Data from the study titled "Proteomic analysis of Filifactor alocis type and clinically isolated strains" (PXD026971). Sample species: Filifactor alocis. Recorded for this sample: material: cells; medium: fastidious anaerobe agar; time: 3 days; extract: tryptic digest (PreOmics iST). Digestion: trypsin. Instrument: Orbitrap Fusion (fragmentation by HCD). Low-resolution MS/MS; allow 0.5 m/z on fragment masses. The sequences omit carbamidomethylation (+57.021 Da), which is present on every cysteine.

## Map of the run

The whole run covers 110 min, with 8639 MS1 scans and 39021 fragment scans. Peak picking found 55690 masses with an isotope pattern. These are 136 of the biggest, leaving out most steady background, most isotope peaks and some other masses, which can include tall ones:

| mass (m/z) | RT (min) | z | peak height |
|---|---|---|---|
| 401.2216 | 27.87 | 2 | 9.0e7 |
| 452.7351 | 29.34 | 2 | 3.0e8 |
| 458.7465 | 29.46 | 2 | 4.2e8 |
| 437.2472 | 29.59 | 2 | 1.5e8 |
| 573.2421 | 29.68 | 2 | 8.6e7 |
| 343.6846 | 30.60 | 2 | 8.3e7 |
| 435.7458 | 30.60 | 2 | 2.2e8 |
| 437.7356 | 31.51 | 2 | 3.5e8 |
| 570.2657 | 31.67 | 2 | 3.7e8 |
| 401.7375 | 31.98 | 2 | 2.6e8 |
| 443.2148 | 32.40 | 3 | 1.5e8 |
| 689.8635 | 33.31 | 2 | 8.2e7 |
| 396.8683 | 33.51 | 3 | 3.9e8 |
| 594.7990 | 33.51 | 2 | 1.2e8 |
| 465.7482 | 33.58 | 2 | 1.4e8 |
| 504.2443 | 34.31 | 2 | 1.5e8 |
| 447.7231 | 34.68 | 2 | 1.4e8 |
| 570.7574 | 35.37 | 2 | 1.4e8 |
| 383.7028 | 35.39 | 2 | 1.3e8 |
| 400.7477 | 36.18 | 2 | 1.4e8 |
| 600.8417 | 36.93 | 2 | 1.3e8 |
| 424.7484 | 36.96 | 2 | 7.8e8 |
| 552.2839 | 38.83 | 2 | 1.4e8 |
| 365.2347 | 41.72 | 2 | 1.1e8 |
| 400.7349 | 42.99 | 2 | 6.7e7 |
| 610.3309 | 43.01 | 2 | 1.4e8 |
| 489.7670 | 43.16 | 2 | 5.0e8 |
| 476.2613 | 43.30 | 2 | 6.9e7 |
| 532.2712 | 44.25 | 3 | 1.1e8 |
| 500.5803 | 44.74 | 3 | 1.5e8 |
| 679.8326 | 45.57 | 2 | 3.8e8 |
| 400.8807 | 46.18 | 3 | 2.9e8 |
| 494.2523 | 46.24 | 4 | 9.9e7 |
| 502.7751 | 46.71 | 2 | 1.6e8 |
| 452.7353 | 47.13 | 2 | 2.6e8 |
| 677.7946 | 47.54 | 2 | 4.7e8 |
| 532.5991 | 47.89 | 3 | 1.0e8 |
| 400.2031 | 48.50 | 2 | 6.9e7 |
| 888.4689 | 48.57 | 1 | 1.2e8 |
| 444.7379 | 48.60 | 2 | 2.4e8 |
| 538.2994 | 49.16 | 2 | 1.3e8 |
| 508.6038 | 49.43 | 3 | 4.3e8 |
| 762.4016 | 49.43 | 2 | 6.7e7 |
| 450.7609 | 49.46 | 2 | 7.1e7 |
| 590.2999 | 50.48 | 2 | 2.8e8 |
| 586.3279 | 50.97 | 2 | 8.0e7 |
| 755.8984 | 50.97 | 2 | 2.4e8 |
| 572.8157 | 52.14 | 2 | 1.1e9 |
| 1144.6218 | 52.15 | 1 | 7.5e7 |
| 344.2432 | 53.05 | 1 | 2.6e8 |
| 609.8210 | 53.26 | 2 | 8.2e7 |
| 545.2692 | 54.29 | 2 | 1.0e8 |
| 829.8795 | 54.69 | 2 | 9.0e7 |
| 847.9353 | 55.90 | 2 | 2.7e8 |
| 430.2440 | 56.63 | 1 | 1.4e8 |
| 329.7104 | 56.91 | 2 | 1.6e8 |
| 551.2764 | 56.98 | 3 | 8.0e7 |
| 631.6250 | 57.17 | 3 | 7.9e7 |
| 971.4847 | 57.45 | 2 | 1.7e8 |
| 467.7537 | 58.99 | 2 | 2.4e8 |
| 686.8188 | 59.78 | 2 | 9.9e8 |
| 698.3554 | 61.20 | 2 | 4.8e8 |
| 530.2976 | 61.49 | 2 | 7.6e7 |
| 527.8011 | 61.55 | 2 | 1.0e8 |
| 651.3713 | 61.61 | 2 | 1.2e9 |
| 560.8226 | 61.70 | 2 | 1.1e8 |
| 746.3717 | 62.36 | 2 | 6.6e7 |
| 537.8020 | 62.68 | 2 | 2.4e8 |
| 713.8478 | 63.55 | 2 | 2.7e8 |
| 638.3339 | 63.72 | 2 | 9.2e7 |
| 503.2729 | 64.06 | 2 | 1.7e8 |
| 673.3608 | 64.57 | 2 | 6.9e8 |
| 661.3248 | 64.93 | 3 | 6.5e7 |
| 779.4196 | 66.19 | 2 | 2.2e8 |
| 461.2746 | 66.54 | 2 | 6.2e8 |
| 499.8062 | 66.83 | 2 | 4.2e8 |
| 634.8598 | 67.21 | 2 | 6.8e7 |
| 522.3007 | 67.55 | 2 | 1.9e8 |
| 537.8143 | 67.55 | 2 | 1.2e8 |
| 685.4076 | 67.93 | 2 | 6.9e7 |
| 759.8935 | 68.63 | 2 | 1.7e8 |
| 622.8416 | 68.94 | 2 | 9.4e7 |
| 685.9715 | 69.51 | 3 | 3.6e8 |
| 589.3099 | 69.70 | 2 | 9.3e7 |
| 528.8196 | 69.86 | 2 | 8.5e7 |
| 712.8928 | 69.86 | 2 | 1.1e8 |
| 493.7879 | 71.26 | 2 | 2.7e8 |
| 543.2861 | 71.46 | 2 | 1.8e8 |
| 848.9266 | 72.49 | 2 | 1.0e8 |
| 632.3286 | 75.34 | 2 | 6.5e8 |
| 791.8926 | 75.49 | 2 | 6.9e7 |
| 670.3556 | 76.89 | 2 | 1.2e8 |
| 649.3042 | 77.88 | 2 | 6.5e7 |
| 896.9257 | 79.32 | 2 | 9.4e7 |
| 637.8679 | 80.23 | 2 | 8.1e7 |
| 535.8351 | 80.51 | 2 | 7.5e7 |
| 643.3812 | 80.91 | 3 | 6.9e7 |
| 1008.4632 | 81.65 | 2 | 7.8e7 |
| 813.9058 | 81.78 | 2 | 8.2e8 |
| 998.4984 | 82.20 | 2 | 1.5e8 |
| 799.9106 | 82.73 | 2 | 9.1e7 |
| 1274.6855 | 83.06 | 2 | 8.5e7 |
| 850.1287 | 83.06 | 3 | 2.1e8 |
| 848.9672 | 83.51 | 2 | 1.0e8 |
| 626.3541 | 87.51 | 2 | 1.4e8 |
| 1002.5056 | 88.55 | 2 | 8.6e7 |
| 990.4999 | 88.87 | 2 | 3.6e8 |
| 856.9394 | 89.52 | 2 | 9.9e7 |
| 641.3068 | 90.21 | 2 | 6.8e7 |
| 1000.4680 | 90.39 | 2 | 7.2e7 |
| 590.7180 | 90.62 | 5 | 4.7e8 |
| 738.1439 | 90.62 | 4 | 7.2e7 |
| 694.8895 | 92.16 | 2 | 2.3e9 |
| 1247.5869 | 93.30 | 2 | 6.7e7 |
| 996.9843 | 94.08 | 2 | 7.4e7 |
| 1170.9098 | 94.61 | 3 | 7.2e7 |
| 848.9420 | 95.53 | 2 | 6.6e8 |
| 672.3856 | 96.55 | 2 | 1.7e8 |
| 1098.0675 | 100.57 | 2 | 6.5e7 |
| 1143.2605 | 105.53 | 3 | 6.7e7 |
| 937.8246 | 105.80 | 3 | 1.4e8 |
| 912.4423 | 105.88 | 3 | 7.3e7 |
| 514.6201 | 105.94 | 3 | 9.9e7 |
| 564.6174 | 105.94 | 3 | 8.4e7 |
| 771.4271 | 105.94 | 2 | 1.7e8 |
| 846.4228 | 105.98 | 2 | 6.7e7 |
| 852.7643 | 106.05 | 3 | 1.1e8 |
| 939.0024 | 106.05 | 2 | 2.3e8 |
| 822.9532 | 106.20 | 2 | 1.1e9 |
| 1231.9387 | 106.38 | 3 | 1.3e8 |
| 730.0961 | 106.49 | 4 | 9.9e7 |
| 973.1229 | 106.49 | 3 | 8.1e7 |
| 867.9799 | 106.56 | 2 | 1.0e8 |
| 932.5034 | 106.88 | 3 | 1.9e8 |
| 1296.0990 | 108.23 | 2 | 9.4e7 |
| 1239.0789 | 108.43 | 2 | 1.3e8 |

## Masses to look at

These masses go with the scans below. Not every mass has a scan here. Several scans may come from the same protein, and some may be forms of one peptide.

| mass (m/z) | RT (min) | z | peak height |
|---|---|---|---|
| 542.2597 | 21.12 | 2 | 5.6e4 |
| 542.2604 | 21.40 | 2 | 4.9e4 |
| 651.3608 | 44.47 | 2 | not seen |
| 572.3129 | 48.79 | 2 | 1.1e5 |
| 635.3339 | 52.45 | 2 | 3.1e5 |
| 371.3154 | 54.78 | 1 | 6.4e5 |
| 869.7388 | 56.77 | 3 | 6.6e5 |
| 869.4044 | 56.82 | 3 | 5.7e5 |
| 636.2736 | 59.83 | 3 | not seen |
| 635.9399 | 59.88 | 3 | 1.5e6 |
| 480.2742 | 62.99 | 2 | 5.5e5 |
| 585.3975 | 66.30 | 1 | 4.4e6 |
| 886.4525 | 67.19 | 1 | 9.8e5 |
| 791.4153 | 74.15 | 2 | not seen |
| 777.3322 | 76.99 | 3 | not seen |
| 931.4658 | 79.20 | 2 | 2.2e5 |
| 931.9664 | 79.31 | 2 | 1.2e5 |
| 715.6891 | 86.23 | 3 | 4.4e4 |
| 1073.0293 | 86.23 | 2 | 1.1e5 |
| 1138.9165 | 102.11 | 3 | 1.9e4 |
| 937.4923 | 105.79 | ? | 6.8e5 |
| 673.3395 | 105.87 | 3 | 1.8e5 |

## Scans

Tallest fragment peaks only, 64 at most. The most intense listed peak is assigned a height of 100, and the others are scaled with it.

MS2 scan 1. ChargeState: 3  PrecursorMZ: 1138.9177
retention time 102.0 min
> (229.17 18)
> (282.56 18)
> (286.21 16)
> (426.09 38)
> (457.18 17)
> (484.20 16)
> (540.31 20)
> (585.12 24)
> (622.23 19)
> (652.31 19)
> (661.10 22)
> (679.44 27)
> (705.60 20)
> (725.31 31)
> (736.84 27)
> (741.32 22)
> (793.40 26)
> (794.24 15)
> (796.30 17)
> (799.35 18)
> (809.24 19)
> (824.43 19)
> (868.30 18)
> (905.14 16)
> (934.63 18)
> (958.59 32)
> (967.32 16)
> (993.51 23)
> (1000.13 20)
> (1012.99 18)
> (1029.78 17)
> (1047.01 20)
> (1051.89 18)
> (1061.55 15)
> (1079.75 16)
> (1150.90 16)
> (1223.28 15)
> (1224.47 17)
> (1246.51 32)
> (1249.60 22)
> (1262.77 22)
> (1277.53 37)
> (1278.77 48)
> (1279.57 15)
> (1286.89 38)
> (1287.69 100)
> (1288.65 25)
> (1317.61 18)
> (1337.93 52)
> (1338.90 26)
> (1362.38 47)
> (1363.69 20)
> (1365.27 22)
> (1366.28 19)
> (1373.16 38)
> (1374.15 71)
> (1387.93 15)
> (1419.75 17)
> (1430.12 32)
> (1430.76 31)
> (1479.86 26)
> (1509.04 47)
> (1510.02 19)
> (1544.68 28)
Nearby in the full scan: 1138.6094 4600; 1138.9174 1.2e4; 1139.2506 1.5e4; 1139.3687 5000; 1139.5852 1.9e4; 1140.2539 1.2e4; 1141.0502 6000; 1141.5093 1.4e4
Fragment assignments: -
Best match: unassigned

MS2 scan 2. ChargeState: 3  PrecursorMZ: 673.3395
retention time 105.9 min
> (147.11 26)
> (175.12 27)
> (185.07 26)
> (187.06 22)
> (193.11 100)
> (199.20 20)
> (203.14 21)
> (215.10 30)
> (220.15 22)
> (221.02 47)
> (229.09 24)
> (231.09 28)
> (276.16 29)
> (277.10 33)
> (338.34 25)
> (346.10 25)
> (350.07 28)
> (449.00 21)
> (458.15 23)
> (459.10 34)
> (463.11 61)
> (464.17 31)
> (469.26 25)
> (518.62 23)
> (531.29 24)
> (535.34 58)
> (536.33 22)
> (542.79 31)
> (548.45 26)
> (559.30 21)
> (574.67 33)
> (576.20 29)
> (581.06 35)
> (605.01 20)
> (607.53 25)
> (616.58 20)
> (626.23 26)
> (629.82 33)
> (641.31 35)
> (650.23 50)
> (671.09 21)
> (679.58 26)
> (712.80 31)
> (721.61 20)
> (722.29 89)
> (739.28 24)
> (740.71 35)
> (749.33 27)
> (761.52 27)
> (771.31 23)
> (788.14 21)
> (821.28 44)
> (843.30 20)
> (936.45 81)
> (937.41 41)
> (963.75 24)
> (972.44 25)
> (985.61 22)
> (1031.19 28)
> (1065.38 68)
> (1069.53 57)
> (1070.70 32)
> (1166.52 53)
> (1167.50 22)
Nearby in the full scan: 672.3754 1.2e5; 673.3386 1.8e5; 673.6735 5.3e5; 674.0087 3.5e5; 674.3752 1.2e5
Fragment assignments: a2 (193.11) | y6 (722.29) | y8 or b16^2 (936.45) | y9 (1065.38) | b4 (463.11) | y10 (1166.52) | b2 (221.02) | y7 (821.28) | b5 (576.20) | b3 (350.07) | y1 (147.11) | b6 (739.28) | b13^2 (771.31) | y10 iso1 (1167.50)
Best match: GYEILYLTEDVDEFALK
Conf.: confident

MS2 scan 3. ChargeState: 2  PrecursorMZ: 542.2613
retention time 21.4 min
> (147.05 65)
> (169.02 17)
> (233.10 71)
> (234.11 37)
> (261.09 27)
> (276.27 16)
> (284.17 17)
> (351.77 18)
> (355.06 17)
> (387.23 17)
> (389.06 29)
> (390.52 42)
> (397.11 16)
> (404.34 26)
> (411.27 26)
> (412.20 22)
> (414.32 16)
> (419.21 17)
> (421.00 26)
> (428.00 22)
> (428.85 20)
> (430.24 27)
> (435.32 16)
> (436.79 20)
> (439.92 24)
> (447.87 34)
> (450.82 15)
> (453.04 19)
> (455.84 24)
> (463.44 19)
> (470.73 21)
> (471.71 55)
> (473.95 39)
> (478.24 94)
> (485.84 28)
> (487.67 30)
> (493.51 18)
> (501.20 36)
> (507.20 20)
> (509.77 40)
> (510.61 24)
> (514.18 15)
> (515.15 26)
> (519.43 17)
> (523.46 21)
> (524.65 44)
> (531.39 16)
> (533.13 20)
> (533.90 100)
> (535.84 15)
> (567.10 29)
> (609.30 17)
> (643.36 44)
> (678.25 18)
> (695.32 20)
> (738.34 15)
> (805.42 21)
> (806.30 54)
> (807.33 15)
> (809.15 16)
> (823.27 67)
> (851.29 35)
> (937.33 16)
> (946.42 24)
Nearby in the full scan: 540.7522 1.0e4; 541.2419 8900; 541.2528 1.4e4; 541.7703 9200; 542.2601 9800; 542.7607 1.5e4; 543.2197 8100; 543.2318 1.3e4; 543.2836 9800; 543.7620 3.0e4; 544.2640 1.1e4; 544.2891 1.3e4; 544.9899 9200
Fragment assignments: a2 (233.10) | y6 (823.27) | y1 (147.05) | y4 (567.10) | b3 (389.06) | b2 (261.09) | y5 (695.32) | prec-H2O^2 (533.13) | y5-NH3 (678.25) | y4^2 (284.17) | b7 (937.33)
Best match: M[+15.9949]LQQYQEK
Conf.: confident

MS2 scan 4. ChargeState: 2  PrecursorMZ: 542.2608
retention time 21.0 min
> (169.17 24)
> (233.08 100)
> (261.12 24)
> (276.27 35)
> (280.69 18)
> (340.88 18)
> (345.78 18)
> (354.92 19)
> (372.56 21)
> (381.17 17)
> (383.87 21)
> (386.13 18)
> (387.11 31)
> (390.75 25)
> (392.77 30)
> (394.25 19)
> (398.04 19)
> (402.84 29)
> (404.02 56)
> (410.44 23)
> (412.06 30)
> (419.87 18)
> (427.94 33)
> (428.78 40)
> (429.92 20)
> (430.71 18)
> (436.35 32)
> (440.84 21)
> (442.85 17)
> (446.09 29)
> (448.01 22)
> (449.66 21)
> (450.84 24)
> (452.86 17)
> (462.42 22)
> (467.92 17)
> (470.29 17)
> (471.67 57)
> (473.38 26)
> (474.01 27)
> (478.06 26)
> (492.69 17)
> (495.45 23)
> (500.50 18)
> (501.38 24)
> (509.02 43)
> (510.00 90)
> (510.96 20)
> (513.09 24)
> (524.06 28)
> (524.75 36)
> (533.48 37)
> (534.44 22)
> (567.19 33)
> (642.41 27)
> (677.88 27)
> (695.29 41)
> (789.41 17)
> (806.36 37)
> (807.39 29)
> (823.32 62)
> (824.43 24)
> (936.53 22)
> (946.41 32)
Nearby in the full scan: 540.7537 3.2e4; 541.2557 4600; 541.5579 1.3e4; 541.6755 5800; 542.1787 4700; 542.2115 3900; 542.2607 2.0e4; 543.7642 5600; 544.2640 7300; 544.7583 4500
Same precursor as scan 3 and at about the same time. Shared peaks include that scan's b2, y4, y5 and y6.
Fragment assignments: a2 (233.08) | y6 (823.32) | y3 (404.02) | y5 (695.29) | prec-H2O^2 (533.48) | y2 (276.27) | y4 (567.19) | b2 (261.12) | y6 iso1 (824.43) | y7 (936.53) | y3-H2O (386.13)
Best match: M[+15.9949]LQQYQEK
Conf.: confident

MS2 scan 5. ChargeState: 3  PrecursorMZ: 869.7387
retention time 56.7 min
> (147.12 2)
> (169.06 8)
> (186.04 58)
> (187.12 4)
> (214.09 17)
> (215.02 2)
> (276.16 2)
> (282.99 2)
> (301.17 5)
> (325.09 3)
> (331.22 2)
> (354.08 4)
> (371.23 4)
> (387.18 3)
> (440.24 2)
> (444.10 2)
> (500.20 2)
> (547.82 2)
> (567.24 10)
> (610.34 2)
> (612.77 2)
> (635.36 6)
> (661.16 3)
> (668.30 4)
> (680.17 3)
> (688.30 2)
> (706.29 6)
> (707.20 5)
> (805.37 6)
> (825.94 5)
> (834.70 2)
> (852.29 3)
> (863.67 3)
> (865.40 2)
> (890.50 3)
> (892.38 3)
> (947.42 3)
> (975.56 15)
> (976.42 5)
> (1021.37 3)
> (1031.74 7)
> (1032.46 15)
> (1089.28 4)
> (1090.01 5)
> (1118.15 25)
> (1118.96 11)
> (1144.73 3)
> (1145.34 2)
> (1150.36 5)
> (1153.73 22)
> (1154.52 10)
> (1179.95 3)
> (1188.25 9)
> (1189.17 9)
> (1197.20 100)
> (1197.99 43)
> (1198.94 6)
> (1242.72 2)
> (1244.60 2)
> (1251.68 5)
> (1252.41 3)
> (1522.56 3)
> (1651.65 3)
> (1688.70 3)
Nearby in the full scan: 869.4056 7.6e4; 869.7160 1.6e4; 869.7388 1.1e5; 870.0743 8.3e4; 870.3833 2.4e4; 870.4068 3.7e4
Fragment assignments: y22^2 (1197.20) | a2 (186.04) | y20^2 (1118.15) | y21^2 (1153.73) | b2 (214.09) | y18^2 (1032.46) | y17^2 (975.56) | y22-H2O^2 (1188.25) | y5 (635.36) | y7 (805.37) | y6 (706.29) | b3 (301.17) | y14^2 (825.94) | y10 (1150.36) | y15^2 (890.50) | y9 (1021.37) | y8 (892.38) | y16^2 (947.42) | y3-H2O (387.18) | y2 (276.16) | y1 (147.12)
Best match: NVSAGDLGLEEENKEESVATEEEK picked at isotope +1
Conf.: confident

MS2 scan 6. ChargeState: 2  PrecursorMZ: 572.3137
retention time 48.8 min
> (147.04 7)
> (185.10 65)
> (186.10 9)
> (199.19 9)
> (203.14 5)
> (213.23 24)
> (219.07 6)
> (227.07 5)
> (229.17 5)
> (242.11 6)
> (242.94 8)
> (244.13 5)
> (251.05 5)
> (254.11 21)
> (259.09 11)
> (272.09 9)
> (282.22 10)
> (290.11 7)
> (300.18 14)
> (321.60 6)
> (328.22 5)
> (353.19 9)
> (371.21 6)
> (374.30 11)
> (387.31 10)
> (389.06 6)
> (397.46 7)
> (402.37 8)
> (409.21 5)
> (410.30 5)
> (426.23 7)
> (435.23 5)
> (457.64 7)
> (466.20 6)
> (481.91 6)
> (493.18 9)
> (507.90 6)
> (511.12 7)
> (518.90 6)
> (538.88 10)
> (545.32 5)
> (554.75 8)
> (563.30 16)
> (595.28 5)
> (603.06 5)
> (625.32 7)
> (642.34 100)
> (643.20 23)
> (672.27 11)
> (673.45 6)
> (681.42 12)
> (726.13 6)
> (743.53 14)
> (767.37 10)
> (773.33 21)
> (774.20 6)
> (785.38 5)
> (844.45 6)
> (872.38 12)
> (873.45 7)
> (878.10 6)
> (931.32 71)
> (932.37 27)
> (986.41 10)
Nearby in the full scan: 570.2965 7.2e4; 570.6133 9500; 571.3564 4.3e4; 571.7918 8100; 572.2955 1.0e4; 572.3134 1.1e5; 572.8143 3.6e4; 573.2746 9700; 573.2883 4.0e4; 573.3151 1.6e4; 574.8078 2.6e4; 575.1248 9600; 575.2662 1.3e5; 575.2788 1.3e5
Fragment assignments: y7 (642.34) | y10 (931.32) | a2 (185.10) | y10 iso1 (932.37) | b2 (213.23) | y7 iso1 (643.20) | y8 (773.33) | prec-H2O^2 (563.30) | b3 (300.18) | y4 (374.30) | b3-H2O (282.22) | y8^2 (387.31) | a3 (272.09) | b4-H2O (353.19) | y1 (147.04) | y7-NH3 (625.32) | b4 (371.21) | y9 (844.45) | y8 iso1 (774.20) | y2-H2O (242.11) | y10^2 (466.20) | y6 (545.32)
Best match: VLSAMPGNGGLK
Conf.: confident

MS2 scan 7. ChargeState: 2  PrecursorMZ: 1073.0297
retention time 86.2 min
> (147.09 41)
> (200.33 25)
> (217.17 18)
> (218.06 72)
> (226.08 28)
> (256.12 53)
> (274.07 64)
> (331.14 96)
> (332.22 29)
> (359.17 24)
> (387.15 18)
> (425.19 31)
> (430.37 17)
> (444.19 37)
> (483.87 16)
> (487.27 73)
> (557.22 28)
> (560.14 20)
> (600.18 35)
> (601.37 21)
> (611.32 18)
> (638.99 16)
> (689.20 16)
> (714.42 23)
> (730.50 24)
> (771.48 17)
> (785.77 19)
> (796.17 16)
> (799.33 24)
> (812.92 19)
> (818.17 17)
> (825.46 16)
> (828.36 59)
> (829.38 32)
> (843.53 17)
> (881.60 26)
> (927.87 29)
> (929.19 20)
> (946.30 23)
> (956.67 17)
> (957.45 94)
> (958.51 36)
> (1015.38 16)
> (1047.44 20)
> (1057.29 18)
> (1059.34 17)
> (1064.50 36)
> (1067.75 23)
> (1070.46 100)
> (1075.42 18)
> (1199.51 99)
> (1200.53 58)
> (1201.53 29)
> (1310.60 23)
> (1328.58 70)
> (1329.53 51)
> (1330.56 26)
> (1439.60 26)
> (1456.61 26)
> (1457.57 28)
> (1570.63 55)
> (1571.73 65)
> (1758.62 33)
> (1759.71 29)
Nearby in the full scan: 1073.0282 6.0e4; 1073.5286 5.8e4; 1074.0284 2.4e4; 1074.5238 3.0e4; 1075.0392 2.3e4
Fragment assignments: y10 (1070.46) | y11 (1199.51) | y3 (331.14) | y9 (957.45) | y5 (487.27) | y2 (218.06) | y12 (1328.58) | y14 iso1 (1571.73) | b3 (274.07) | y8 (828.36) | y11 iso1 (1200.53) | y14 (1570.63) | b3-H2O (256.12) | y12 iso1 (1329.53) | y1 (147.09) | b5 (444.19) | y9 iso1 (958.51) | y6 (600.18) | y16 (1758.62) | y8 iso1 (829.38) | y16 iso1 (1759.71) | b6-H2O (557.22) | y13 iso1 (1457.57) | y13-NH3 (1439.60) | y13 (1456.61) | b8-H2O (799.33) | a4 (359.17) | y7 (714.42) | b9 (946.30) | y12-H2O (1310.60) | b9-NH3 (929.19) | a10 (1047.44) | y14^2 (785.77) | b2 (217.17) | b4 (387.15) | b10-H2O (1057.29) | b10 (1075.42) | y4 (430.37) | b7 (689.20) | y19^2 (1015.38)
Best match: DTGIGMNQEELENNLGVIAK
Conf.: confident

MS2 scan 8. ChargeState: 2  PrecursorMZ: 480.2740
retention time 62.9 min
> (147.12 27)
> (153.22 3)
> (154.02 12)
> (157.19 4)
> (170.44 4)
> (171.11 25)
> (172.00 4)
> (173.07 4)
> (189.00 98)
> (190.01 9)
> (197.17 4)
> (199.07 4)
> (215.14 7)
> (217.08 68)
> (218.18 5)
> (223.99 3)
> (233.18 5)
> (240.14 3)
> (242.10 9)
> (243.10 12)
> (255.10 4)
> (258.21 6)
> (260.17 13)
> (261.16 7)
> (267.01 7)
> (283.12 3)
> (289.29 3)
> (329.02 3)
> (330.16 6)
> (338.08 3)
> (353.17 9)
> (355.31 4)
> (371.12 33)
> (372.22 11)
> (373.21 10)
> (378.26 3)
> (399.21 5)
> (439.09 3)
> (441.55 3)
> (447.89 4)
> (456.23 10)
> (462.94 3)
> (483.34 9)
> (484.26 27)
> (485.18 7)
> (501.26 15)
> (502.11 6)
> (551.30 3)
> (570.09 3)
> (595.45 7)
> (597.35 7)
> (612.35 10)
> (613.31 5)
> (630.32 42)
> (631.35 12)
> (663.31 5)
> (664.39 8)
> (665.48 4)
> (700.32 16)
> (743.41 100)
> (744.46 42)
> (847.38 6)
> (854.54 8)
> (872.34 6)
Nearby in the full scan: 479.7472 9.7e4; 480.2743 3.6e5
Fragment assignments: y6 (743.41) | a2 (189.00) | b2 (217.08) | y6 iso1 (744.46) | y5 (630.32) | y1 (147.12) | y4-NH3 (484.26) | b6 (700.32) | y4 (501.26) | y2 (260.17) | y2-NH3 (243.10) | y5 iso1 (631.35) | y5-H2O (612.35) | y3 (373.21) | y4-H2O (483.34) | y2-H2O (242.10) | y7-H2O (854.54) | y4-NH3 iso1 (485.18) | y4 iso1 (502.11) | b3 (330.16) | b2-H2O (199.07) | y3-H2O (355.31)
Best match: SELEQLLK
Conf.: confident

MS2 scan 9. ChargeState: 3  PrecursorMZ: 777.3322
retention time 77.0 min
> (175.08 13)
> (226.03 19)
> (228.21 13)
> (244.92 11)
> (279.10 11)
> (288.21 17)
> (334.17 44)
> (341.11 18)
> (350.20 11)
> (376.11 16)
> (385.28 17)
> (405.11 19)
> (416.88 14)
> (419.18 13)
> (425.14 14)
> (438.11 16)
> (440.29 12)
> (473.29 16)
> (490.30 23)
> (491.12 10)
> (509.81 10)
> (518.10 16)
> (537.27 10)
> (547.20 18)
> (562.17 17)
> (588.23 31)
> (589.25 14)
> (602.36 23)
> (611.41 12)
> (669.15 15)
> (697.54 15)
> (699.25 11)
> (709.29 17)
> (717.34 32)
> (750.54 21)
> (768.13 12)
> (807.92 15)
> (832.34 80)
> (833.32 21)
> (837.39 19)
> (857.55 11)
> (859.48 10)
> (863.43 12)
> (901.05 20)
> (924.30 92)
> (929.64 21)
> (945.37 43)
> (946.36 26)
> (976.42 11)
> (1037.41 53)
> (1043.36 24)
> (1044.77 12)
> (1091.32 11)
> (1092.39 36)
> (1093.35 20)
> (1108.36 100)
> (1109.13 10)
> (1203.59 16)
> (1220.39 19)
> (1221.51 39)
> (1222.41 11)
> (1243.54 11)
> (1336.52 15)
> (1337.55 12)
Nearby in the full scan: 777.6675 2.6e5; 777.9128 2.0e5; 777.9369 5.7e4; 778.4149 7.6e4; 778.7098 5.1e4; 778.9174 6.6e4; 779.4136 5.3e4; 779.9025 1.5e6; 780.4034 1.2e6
Fragment assignments: y6 (832.34) | y7 (945.37) | y9 (1221.51) | y8 (1092.39) | y5 (717.34) | y4 (588.23) | y7 iso1 (946.36) | y9-H2O^2 (602.36) | y14^2 (929.64) | y6 iso1 (833.32) | y11^2 (750.54) | y8 iso1 (1093.35) | b10-H2O (1220.39) | b2-NH3 (226.03) | y2 (288.21) | y7^2 or b4 (473.29) | y10 (1336.52) | y6^2 (416.88) | y4 iso1 (589.25) | y3 (425.14) | y1 (175.08) | y10 iso1 (1337.55) | y9^2 (611.41) | b9-H2O (1091.32) | y5-H2O or b6-H2O (699.25) | y9 iso1 (1222.41)
Best match: QNTEDENYDEFLDEYHLR
Conf.: confident

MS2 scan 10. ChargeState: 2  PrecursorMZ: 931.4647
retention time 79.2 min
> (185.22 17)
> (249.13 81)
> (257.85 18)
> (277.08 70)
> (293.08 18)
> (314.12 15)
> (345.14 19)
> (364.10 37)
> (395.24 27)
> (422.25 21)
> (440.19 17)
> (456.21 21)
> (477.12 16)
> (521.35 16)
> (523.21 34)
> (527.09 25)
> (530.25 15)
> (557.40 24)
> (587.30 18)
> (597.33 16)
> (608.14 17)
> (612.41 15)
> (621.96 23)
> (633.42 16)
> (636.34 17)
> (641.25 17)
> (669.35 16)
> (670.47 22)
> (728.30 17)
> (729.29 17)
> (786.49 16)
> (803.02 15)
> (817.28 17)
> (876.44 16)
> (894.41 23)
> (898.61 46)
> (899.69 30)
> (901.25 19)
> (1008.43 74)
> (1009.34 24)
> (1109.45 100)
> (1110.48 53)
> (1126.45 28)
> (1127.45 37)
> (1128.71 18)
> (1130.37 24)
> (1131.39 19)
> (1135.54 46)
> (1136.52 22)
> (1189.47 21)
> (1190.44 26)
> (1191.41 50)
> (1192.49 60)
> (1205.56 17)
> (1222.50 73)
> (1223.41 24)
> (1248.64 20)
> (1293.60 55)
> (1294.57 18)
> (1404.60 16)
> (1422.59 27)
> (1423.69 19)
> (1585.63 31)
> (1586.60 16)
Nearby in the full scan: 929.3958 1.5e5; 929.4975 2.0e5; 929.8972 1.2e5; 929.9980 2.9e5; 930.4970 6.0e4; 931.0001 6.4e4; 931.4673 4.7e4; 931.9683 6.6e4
Fragment assignments: y9 (1109.45) | a2 (249.13) | y8 (1008.43) | y10 (1222.50) | b2 (277.08) | y11 (1293.60) | y9 iso1 (1110.48) | y4 (523.21) | y13 (1585.63) | y12 (1422.59) | y10 iso1 (1223.41) | y8 iso1 (1009.34) | y7 (894.41) | y3 (422.25) | y12 iso1 (1423.69) | y11 iso1 (1294.57) | y5 (636.34) | y10-NH3 (1205.56) | b3 (440.19) | y12-H2O (1404.60) | y13 iso1 (1586.60) | y7-H2O (876.44)
Best match: IYYEALTNEELTFQK
Conf.: confident

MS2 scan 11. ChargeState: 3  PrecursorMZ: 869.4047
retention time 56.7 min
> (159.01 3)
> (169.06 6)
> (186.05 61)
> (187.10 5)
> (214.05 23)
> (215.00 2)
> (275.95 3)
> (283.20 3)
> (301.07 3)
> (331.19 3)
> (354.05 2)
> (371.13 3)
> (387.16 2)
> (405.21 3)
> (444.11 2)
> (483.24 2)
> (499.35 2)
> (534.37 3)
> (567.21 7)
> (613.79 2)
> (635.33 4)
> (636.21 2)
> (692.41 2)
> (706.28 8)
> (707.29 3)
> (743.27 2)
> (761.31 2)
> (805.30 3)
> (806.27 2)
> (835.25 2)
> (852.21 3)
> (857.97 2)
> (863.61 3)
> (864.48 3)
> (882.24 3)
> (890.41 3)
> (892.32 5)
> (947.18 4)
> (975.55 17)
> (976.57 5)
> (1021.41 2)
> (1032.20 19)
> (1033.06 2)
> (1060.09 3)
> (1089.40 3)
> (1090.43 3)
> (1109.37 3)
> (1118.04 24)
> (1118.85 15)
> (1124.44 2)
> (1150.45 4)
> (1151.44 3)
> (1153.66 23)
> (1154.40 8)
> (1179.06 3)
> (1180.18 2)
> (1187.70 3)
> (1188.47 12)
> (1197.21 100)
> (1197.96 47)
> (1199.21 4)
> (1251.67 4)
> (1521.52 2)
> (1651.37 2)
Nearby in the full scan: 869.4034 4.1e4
Fragment assignments: y22^2 (1197.21) | a2 (186.05) | y20^2 (1118.04) | y21^2 (1153.66) | b2 (214.05) | y18^2 (1032.20) | y17^2 (975.55) | y22-NH3^2 or y22-H2O^2 (1188.47) | y6 (706.28) | y16^2 (947.18) | y5 (635.33) | y10 (1150.45) | y19^2 (1089.40) | y3 (405.21) | y6 iso1 (707.29) | y15^2 (890.41) | b3 (301.07) | y7 (805.30) | y10 iso1 (1151.44) | y13^2 (761.31) | y3-H2O (387.16) | y9 (1021.41) | y13 (1521.52)
Best match: NVSAGDLGLEEENKEESVATEEEK
Conf.: confident

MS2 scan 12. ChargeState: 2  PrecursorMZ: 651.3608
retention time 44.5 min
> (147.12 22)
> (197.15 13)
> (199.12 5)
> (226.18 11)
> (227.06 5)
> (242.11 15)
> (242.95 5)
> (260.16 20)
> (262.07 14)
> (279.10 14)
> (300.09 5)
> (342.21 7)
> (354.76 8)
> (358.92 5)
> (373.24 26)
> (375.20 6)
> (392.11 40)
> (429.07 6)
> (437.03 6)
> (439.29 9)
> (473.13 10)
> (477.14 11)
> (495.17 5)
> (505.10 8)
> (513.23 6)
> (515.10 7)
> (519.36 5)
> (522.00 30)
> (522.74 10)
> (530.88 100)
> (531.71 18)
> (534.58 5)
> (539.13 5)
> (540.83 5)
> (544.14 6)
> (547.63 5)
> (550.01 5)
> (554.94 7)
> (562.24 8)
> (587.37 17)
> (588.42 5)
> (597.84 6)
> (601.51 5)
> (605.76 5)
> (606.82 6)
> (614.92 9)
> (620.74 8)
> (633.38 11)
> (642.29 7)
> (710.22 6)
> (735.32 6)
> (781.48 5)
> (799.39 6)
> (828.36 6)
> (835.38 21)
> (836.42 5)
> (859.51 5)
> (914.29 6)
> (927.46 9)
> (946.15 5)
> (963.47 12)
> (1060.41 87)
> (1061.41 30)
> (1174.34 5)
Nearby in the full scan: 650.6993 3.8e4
Fragment assignments: y9^2 (530.88) | y9 (1060.41) | y9-H2O^2 (522.00) | y9 iso1 (1061.41) | y1 (147.12) | y7 (835.38) | y10^2 or y5-H2O (587.37) | b2 (242.11) | y2 (262.07) | y8 (963.47) | b8 (927.46) | a4 (439.29) | prec-H2O^2 (642.29) | y3 (375.20) | b7 (828.36) | y7 iso1 (836.42)
Best match: KLPQTEMVLDK
Conf.: confident

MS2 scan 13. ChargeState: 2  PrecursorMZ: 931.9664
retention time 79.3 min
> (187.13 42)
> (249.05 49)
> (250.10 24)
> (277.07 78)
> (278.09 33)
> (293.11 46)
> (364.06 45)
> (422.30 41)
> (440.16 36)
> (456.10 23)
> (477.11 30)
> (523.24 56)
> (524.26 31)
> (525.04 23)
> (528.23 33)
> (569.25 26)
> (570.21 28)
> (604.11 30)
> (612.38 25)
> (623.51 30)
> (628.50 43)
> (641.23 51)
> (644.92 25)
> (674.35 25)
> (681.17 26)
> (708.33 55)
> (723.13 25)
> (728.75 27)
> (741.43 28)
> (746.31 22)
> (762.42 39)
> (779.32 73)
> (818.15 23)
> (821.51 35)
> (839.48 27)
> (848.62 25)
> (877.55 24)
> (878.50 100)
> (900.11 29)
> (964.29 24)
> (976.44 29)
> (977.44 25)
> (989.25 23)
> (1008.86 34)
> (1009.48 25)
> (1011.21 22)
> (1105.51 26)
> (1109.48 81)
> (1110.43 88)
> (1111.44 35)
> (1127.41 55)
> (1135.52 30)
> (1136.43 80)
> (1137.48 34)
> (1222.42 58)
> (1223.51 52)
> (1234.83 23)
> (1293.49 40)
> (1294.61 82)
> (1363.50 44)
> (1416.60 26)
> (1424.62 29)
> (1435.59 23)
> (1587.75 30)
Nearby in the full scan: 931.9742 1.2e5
Fragment assignments: y9 (1109.48) | b2 (277.07) | y10 (1222.42) | y4 (523.24) | y10 iso1 (1223.51) | a2 (249.05) | y3 (422.30) | y11 (1293.49) | b3 (440.16) | b13 (1587.75) | b4 (569.25)
Best match: IYYEALTNEELTFQK picked at isotope +1
Conf.: confident

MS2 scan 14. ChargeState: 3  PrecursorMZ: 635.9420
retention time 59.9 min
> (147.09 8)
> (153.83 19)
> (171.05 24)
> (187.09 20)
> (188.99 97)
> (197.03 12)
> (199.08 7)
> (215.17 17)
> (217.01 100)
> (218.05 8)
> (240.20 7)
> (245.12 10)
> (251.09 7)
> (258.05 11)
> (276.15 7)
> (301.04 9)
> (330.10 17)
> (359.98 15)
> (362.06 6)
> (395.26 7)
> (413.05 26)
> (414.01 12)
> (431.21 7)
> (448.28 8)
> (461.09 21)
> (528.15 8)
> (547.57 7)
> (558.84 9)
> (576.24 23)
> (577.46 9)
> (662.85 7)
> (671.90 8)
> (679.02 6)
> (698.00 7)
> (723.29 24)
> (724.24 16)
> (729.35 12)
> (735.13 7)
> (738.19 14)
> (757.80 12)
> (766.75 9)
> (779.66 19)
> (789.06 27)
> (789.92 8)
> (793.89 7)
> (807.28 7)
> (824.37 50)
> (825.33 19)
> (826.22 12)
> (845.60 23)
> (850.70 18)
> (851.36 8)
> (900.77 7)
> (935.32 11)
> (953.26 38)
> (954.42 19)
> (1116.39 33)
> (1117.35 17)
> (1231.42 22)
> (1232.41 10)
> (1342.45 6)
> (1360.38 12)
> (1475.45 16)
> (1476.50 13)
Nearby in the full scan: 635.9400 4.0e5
Fragment assignments: b2 (217.01) | a2 (188.99) | y6 (824.37) | b8 or y7 (953.26) | y8 (1116.39) | y12^2 (789.06) | y3 (413.05) | y5 (723.29) | y13^2 (845.60) | y4 (576.24) | y9 (1231.42) | y6 iso1 (825.33) | b3 (330.10) | y8 iso1 (1117.35) | y11 (1475.45) | y11^2 or b12-H2O^2 (738.19) | y11 iso1 (1476.50) | y11-H2O^2 (729.35) | y10 (1360.38) | y7-H2O or b8-H2O (935.32) | y2-H2O (258.05) | y9 iso1 (1232.41) | y8^2 (558.84) | y1 (147.09) | y10-H2O^2 (671.90) | b5-H2O (528.15) | y14-H2O^2 (900.77) | b4 (431.21) | y2 (276.15) | b2-H2O (199.08) | y10-H2O (1342.45) | y5^2 (362.06)
Best match: SELTDEDYETFYHEK
Conf.: confident

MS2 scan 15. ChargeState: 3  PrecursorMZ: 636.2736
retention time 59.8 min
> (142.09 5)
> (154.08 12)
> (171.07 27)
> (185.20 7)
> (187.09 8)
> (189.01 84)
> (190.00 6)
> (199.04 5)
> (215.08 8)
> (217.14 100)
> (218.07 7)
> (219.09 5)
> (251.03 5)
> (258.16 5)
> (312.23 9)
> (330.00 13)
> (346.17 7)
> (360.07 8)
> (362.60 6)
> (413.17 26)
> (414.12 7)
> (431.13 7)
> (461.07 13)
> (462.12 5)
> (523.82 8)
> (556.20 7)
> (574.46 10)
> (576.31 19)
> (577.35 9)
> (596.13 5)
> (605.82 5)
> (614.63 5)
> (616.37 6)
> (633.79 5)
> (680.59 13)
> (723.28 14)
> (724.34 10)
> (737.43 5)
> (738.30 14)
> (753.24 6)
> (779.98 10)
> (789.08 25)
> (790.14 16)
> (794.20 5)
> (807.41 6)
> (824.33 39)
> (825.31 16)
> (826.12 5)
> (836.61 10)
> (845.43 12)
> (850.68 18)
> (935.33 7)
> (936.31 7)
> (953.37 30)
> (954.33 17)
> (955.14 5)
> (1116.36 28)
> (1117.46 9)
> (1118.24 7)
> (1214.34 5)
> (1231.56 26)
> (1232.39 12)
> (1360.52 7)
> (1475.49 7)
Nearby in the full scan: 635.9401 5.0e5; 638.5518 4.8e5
Fragment assignments: b2 (217.14) | a2 (189.01) | y6 (824.33) | y7 or b8 (953.37) | y8 (1116.36) | y9 (1231.56) | y3 (413.17) | y12^2 (789.08) | y4 (576.31) | y6 iso1 (825.31) | y5 (723.28) | y11^2 or b12-H2O^2 (738.30) | y10^2 (680.59) | b3 (330.00) | y9 iso1 (1232.39) | y13^2 (845.43) | y12-H2O^2 (779.98) | b3-H2O (312.23) | y4 iso1 (577.35) | y8 iso1 (1117.46) | y10 (1360.52) | y3 iso1 (414.12) | b4 (431.13) | y9^2 (616.37) | y2-H2O (258.16) | b2-H2O (199.04)
Best match: SELTDEDYETFYHEK picked at isotope +1
Conf.: confident

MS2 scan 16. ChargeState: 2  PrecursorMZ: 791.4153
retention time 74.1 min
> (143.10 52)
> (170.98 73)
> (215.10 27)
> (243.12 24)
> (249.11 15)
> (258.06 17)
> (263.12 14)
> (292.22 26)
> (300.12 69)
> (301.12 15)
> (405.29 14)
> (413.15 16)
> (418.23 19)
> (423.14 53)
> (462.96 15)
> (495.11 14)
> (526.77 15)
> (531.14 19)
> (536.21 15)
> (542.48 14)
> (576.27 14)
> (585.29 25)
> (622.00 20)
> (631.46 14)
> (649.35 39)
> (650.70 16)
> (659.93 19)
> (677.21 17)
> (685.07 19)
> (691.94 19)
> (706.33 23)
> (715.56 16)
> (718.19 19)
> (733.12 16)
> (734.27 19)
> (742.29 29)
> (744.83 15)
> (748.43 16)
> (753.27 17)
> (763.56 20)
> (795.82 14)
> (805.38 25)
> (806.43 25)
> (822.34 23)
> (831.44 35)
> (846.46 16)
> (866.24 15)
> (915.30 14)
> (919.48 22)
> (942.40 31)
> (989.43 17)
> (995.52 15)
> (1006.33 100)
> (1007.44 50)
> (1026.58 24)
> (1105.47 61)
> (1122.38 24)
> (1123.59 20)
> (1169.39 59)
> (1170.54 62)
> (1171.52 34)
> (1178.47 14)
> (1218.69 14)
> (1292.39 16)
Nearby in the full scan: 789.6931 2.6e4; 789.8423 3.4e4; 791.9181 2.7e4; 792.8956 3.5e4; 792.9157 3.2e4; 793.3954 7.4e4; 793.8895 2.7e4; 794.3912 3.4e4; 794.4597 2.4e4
Fragment assignments: y9 (1006.33) | b2 (170.98) | b3 (300.12) | y10 (1169.39) | y3 (423.14) | a2 (143.10) | y9 iso1 (1007.44) | y5 (649.35) | y7 (805.38) | y10^2 (585.29) | y12^2 (706.33) | y8 (919.48) | y9-NH3 (989.43) | y2-H2O (258.06) | y6 (748.43) | b4 (413.15) | y4 (536.21) | b9-H2O (915.30) | b5 (576.27)
Best match: GLELYSNGVLIM[+15.9949]EK
Conf.: confident

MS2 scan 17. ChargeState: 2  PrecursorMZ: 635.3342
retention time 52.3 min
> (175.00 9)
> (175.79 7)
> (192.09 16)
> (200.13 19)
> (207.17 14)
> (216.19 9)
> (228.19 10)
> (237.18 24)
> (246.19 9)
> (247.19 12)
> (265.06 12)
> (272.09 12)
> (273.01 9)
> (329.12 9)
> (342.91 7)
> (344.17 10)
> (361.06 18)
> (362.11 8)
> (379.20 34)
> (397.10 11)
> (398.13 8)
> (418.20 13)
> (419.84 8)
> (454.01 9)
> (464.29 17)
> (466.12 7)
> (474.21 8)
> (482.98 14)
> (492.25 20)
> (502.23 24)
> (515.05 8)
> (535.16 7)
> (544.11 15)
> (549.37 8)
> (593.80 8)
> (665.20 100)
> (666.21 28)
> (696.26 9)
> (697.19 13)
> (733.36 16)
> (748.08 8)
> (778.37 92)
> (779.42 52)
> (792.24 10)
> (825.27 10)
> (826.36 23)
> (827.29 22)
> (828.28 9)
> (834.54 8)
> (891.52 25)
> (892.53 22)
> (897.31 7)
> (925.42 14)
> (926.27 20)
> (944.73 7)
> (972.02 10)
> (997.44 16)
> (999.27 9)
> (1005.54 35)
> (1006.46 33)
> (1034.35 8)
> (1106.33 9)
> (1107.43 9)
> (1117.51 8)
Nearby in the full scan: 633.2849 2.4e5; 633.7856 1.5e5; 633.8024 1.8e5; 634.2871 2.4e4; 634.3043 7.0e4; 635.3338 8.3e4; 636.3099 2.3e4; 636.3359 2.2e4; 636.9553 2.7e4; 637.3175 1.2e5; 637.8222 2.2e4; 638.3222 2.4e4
Fragment assignments: y5 (665.20) | y6 (778.37) | y6 iso1 (779.42) | y8 (1005.54) | b3 (379.20) | y5 iso1 (666.21) | y7 (891.52) | y4 (502.23) | a2 (237.18) | b4 (492.25) | b3-H2O (361.06) | a4 (464.29) | b2 (265.06) | b2-H2O (247.19) | y2-H2O (228.19) | y1 (175.00) | y2 (246.19) | b4-H2O (474.21)
Best match: YTNLLYQQAR
Conf.: confident

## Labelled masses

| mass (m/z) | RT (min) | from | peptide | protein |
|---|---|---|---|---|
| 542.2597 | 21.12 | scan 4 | M[+15.9949]LQQYQEK | htpG |
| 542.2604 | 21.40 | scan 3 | M[+15.9949]LQQYQEK | htpG |
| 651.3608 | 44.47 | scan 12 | KLPQTEMVLDK | htpG |
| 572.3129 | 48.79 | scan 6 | VLSAMPGNGGLK | htpG |
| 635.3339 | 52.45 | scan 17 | YTNLLYQQAR | htpG |
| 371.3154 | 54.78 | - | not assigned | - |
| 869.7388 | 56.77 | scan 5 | NVSAGDLGLEEENKEESVATEEEK picked at isotope +1 | htpG |
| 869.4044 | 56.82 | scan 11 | NVSAGDLGLEEENKEESVATEEEK | htpG |
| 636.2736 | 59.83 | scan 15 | SELTDEDYETFYHEK picked at isotope +1 | htpG |
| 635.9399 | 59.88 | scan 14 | SELTDEDYETFYHEK | htpG |
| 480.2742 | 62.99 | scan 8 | SELEQLLK | htpG |
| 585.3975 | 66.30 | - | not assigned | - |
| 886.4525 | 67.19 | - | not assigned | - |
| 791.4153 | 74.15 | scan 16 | GLELYSNGVLIM[+15.9949]EK | htpG |
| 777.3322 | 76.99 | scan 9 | QNTEDENYDEFLDEYHLR | htpG |
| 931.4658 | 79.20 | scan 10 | IYYEALTNEELTFQK | htpG |
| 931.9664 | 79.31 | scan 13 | IYYEALTNEELTFQK picked at isotope +1 | htpG |
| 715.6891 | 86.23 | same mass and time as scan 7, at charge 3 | DTGIGMNQEELENNLGVIAK | htpG |
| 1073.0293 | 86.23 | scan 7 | DTGIGMNQEELENNLGVIAK | htpG |
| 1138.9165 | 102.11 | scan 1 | not assigned | - |
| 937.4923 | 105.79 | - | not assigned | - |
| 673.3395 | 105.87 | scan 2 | GYEILYLTEDVDEFALK | htpG |

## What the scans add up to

- Scans 2, 3, 4, 5, 6, 7, 8, 9, 10, 11, 12, 13, 14, 15, 16 and 17: 12 peptides of Chaperone protein HtpG (htpG, D6GTD1). These scans cover residues 43-57, 77-96, 175-192, 244-258, 301-314, 363-370, 446-481, 485-508, 551-562 and 592-601 of its 622 residues.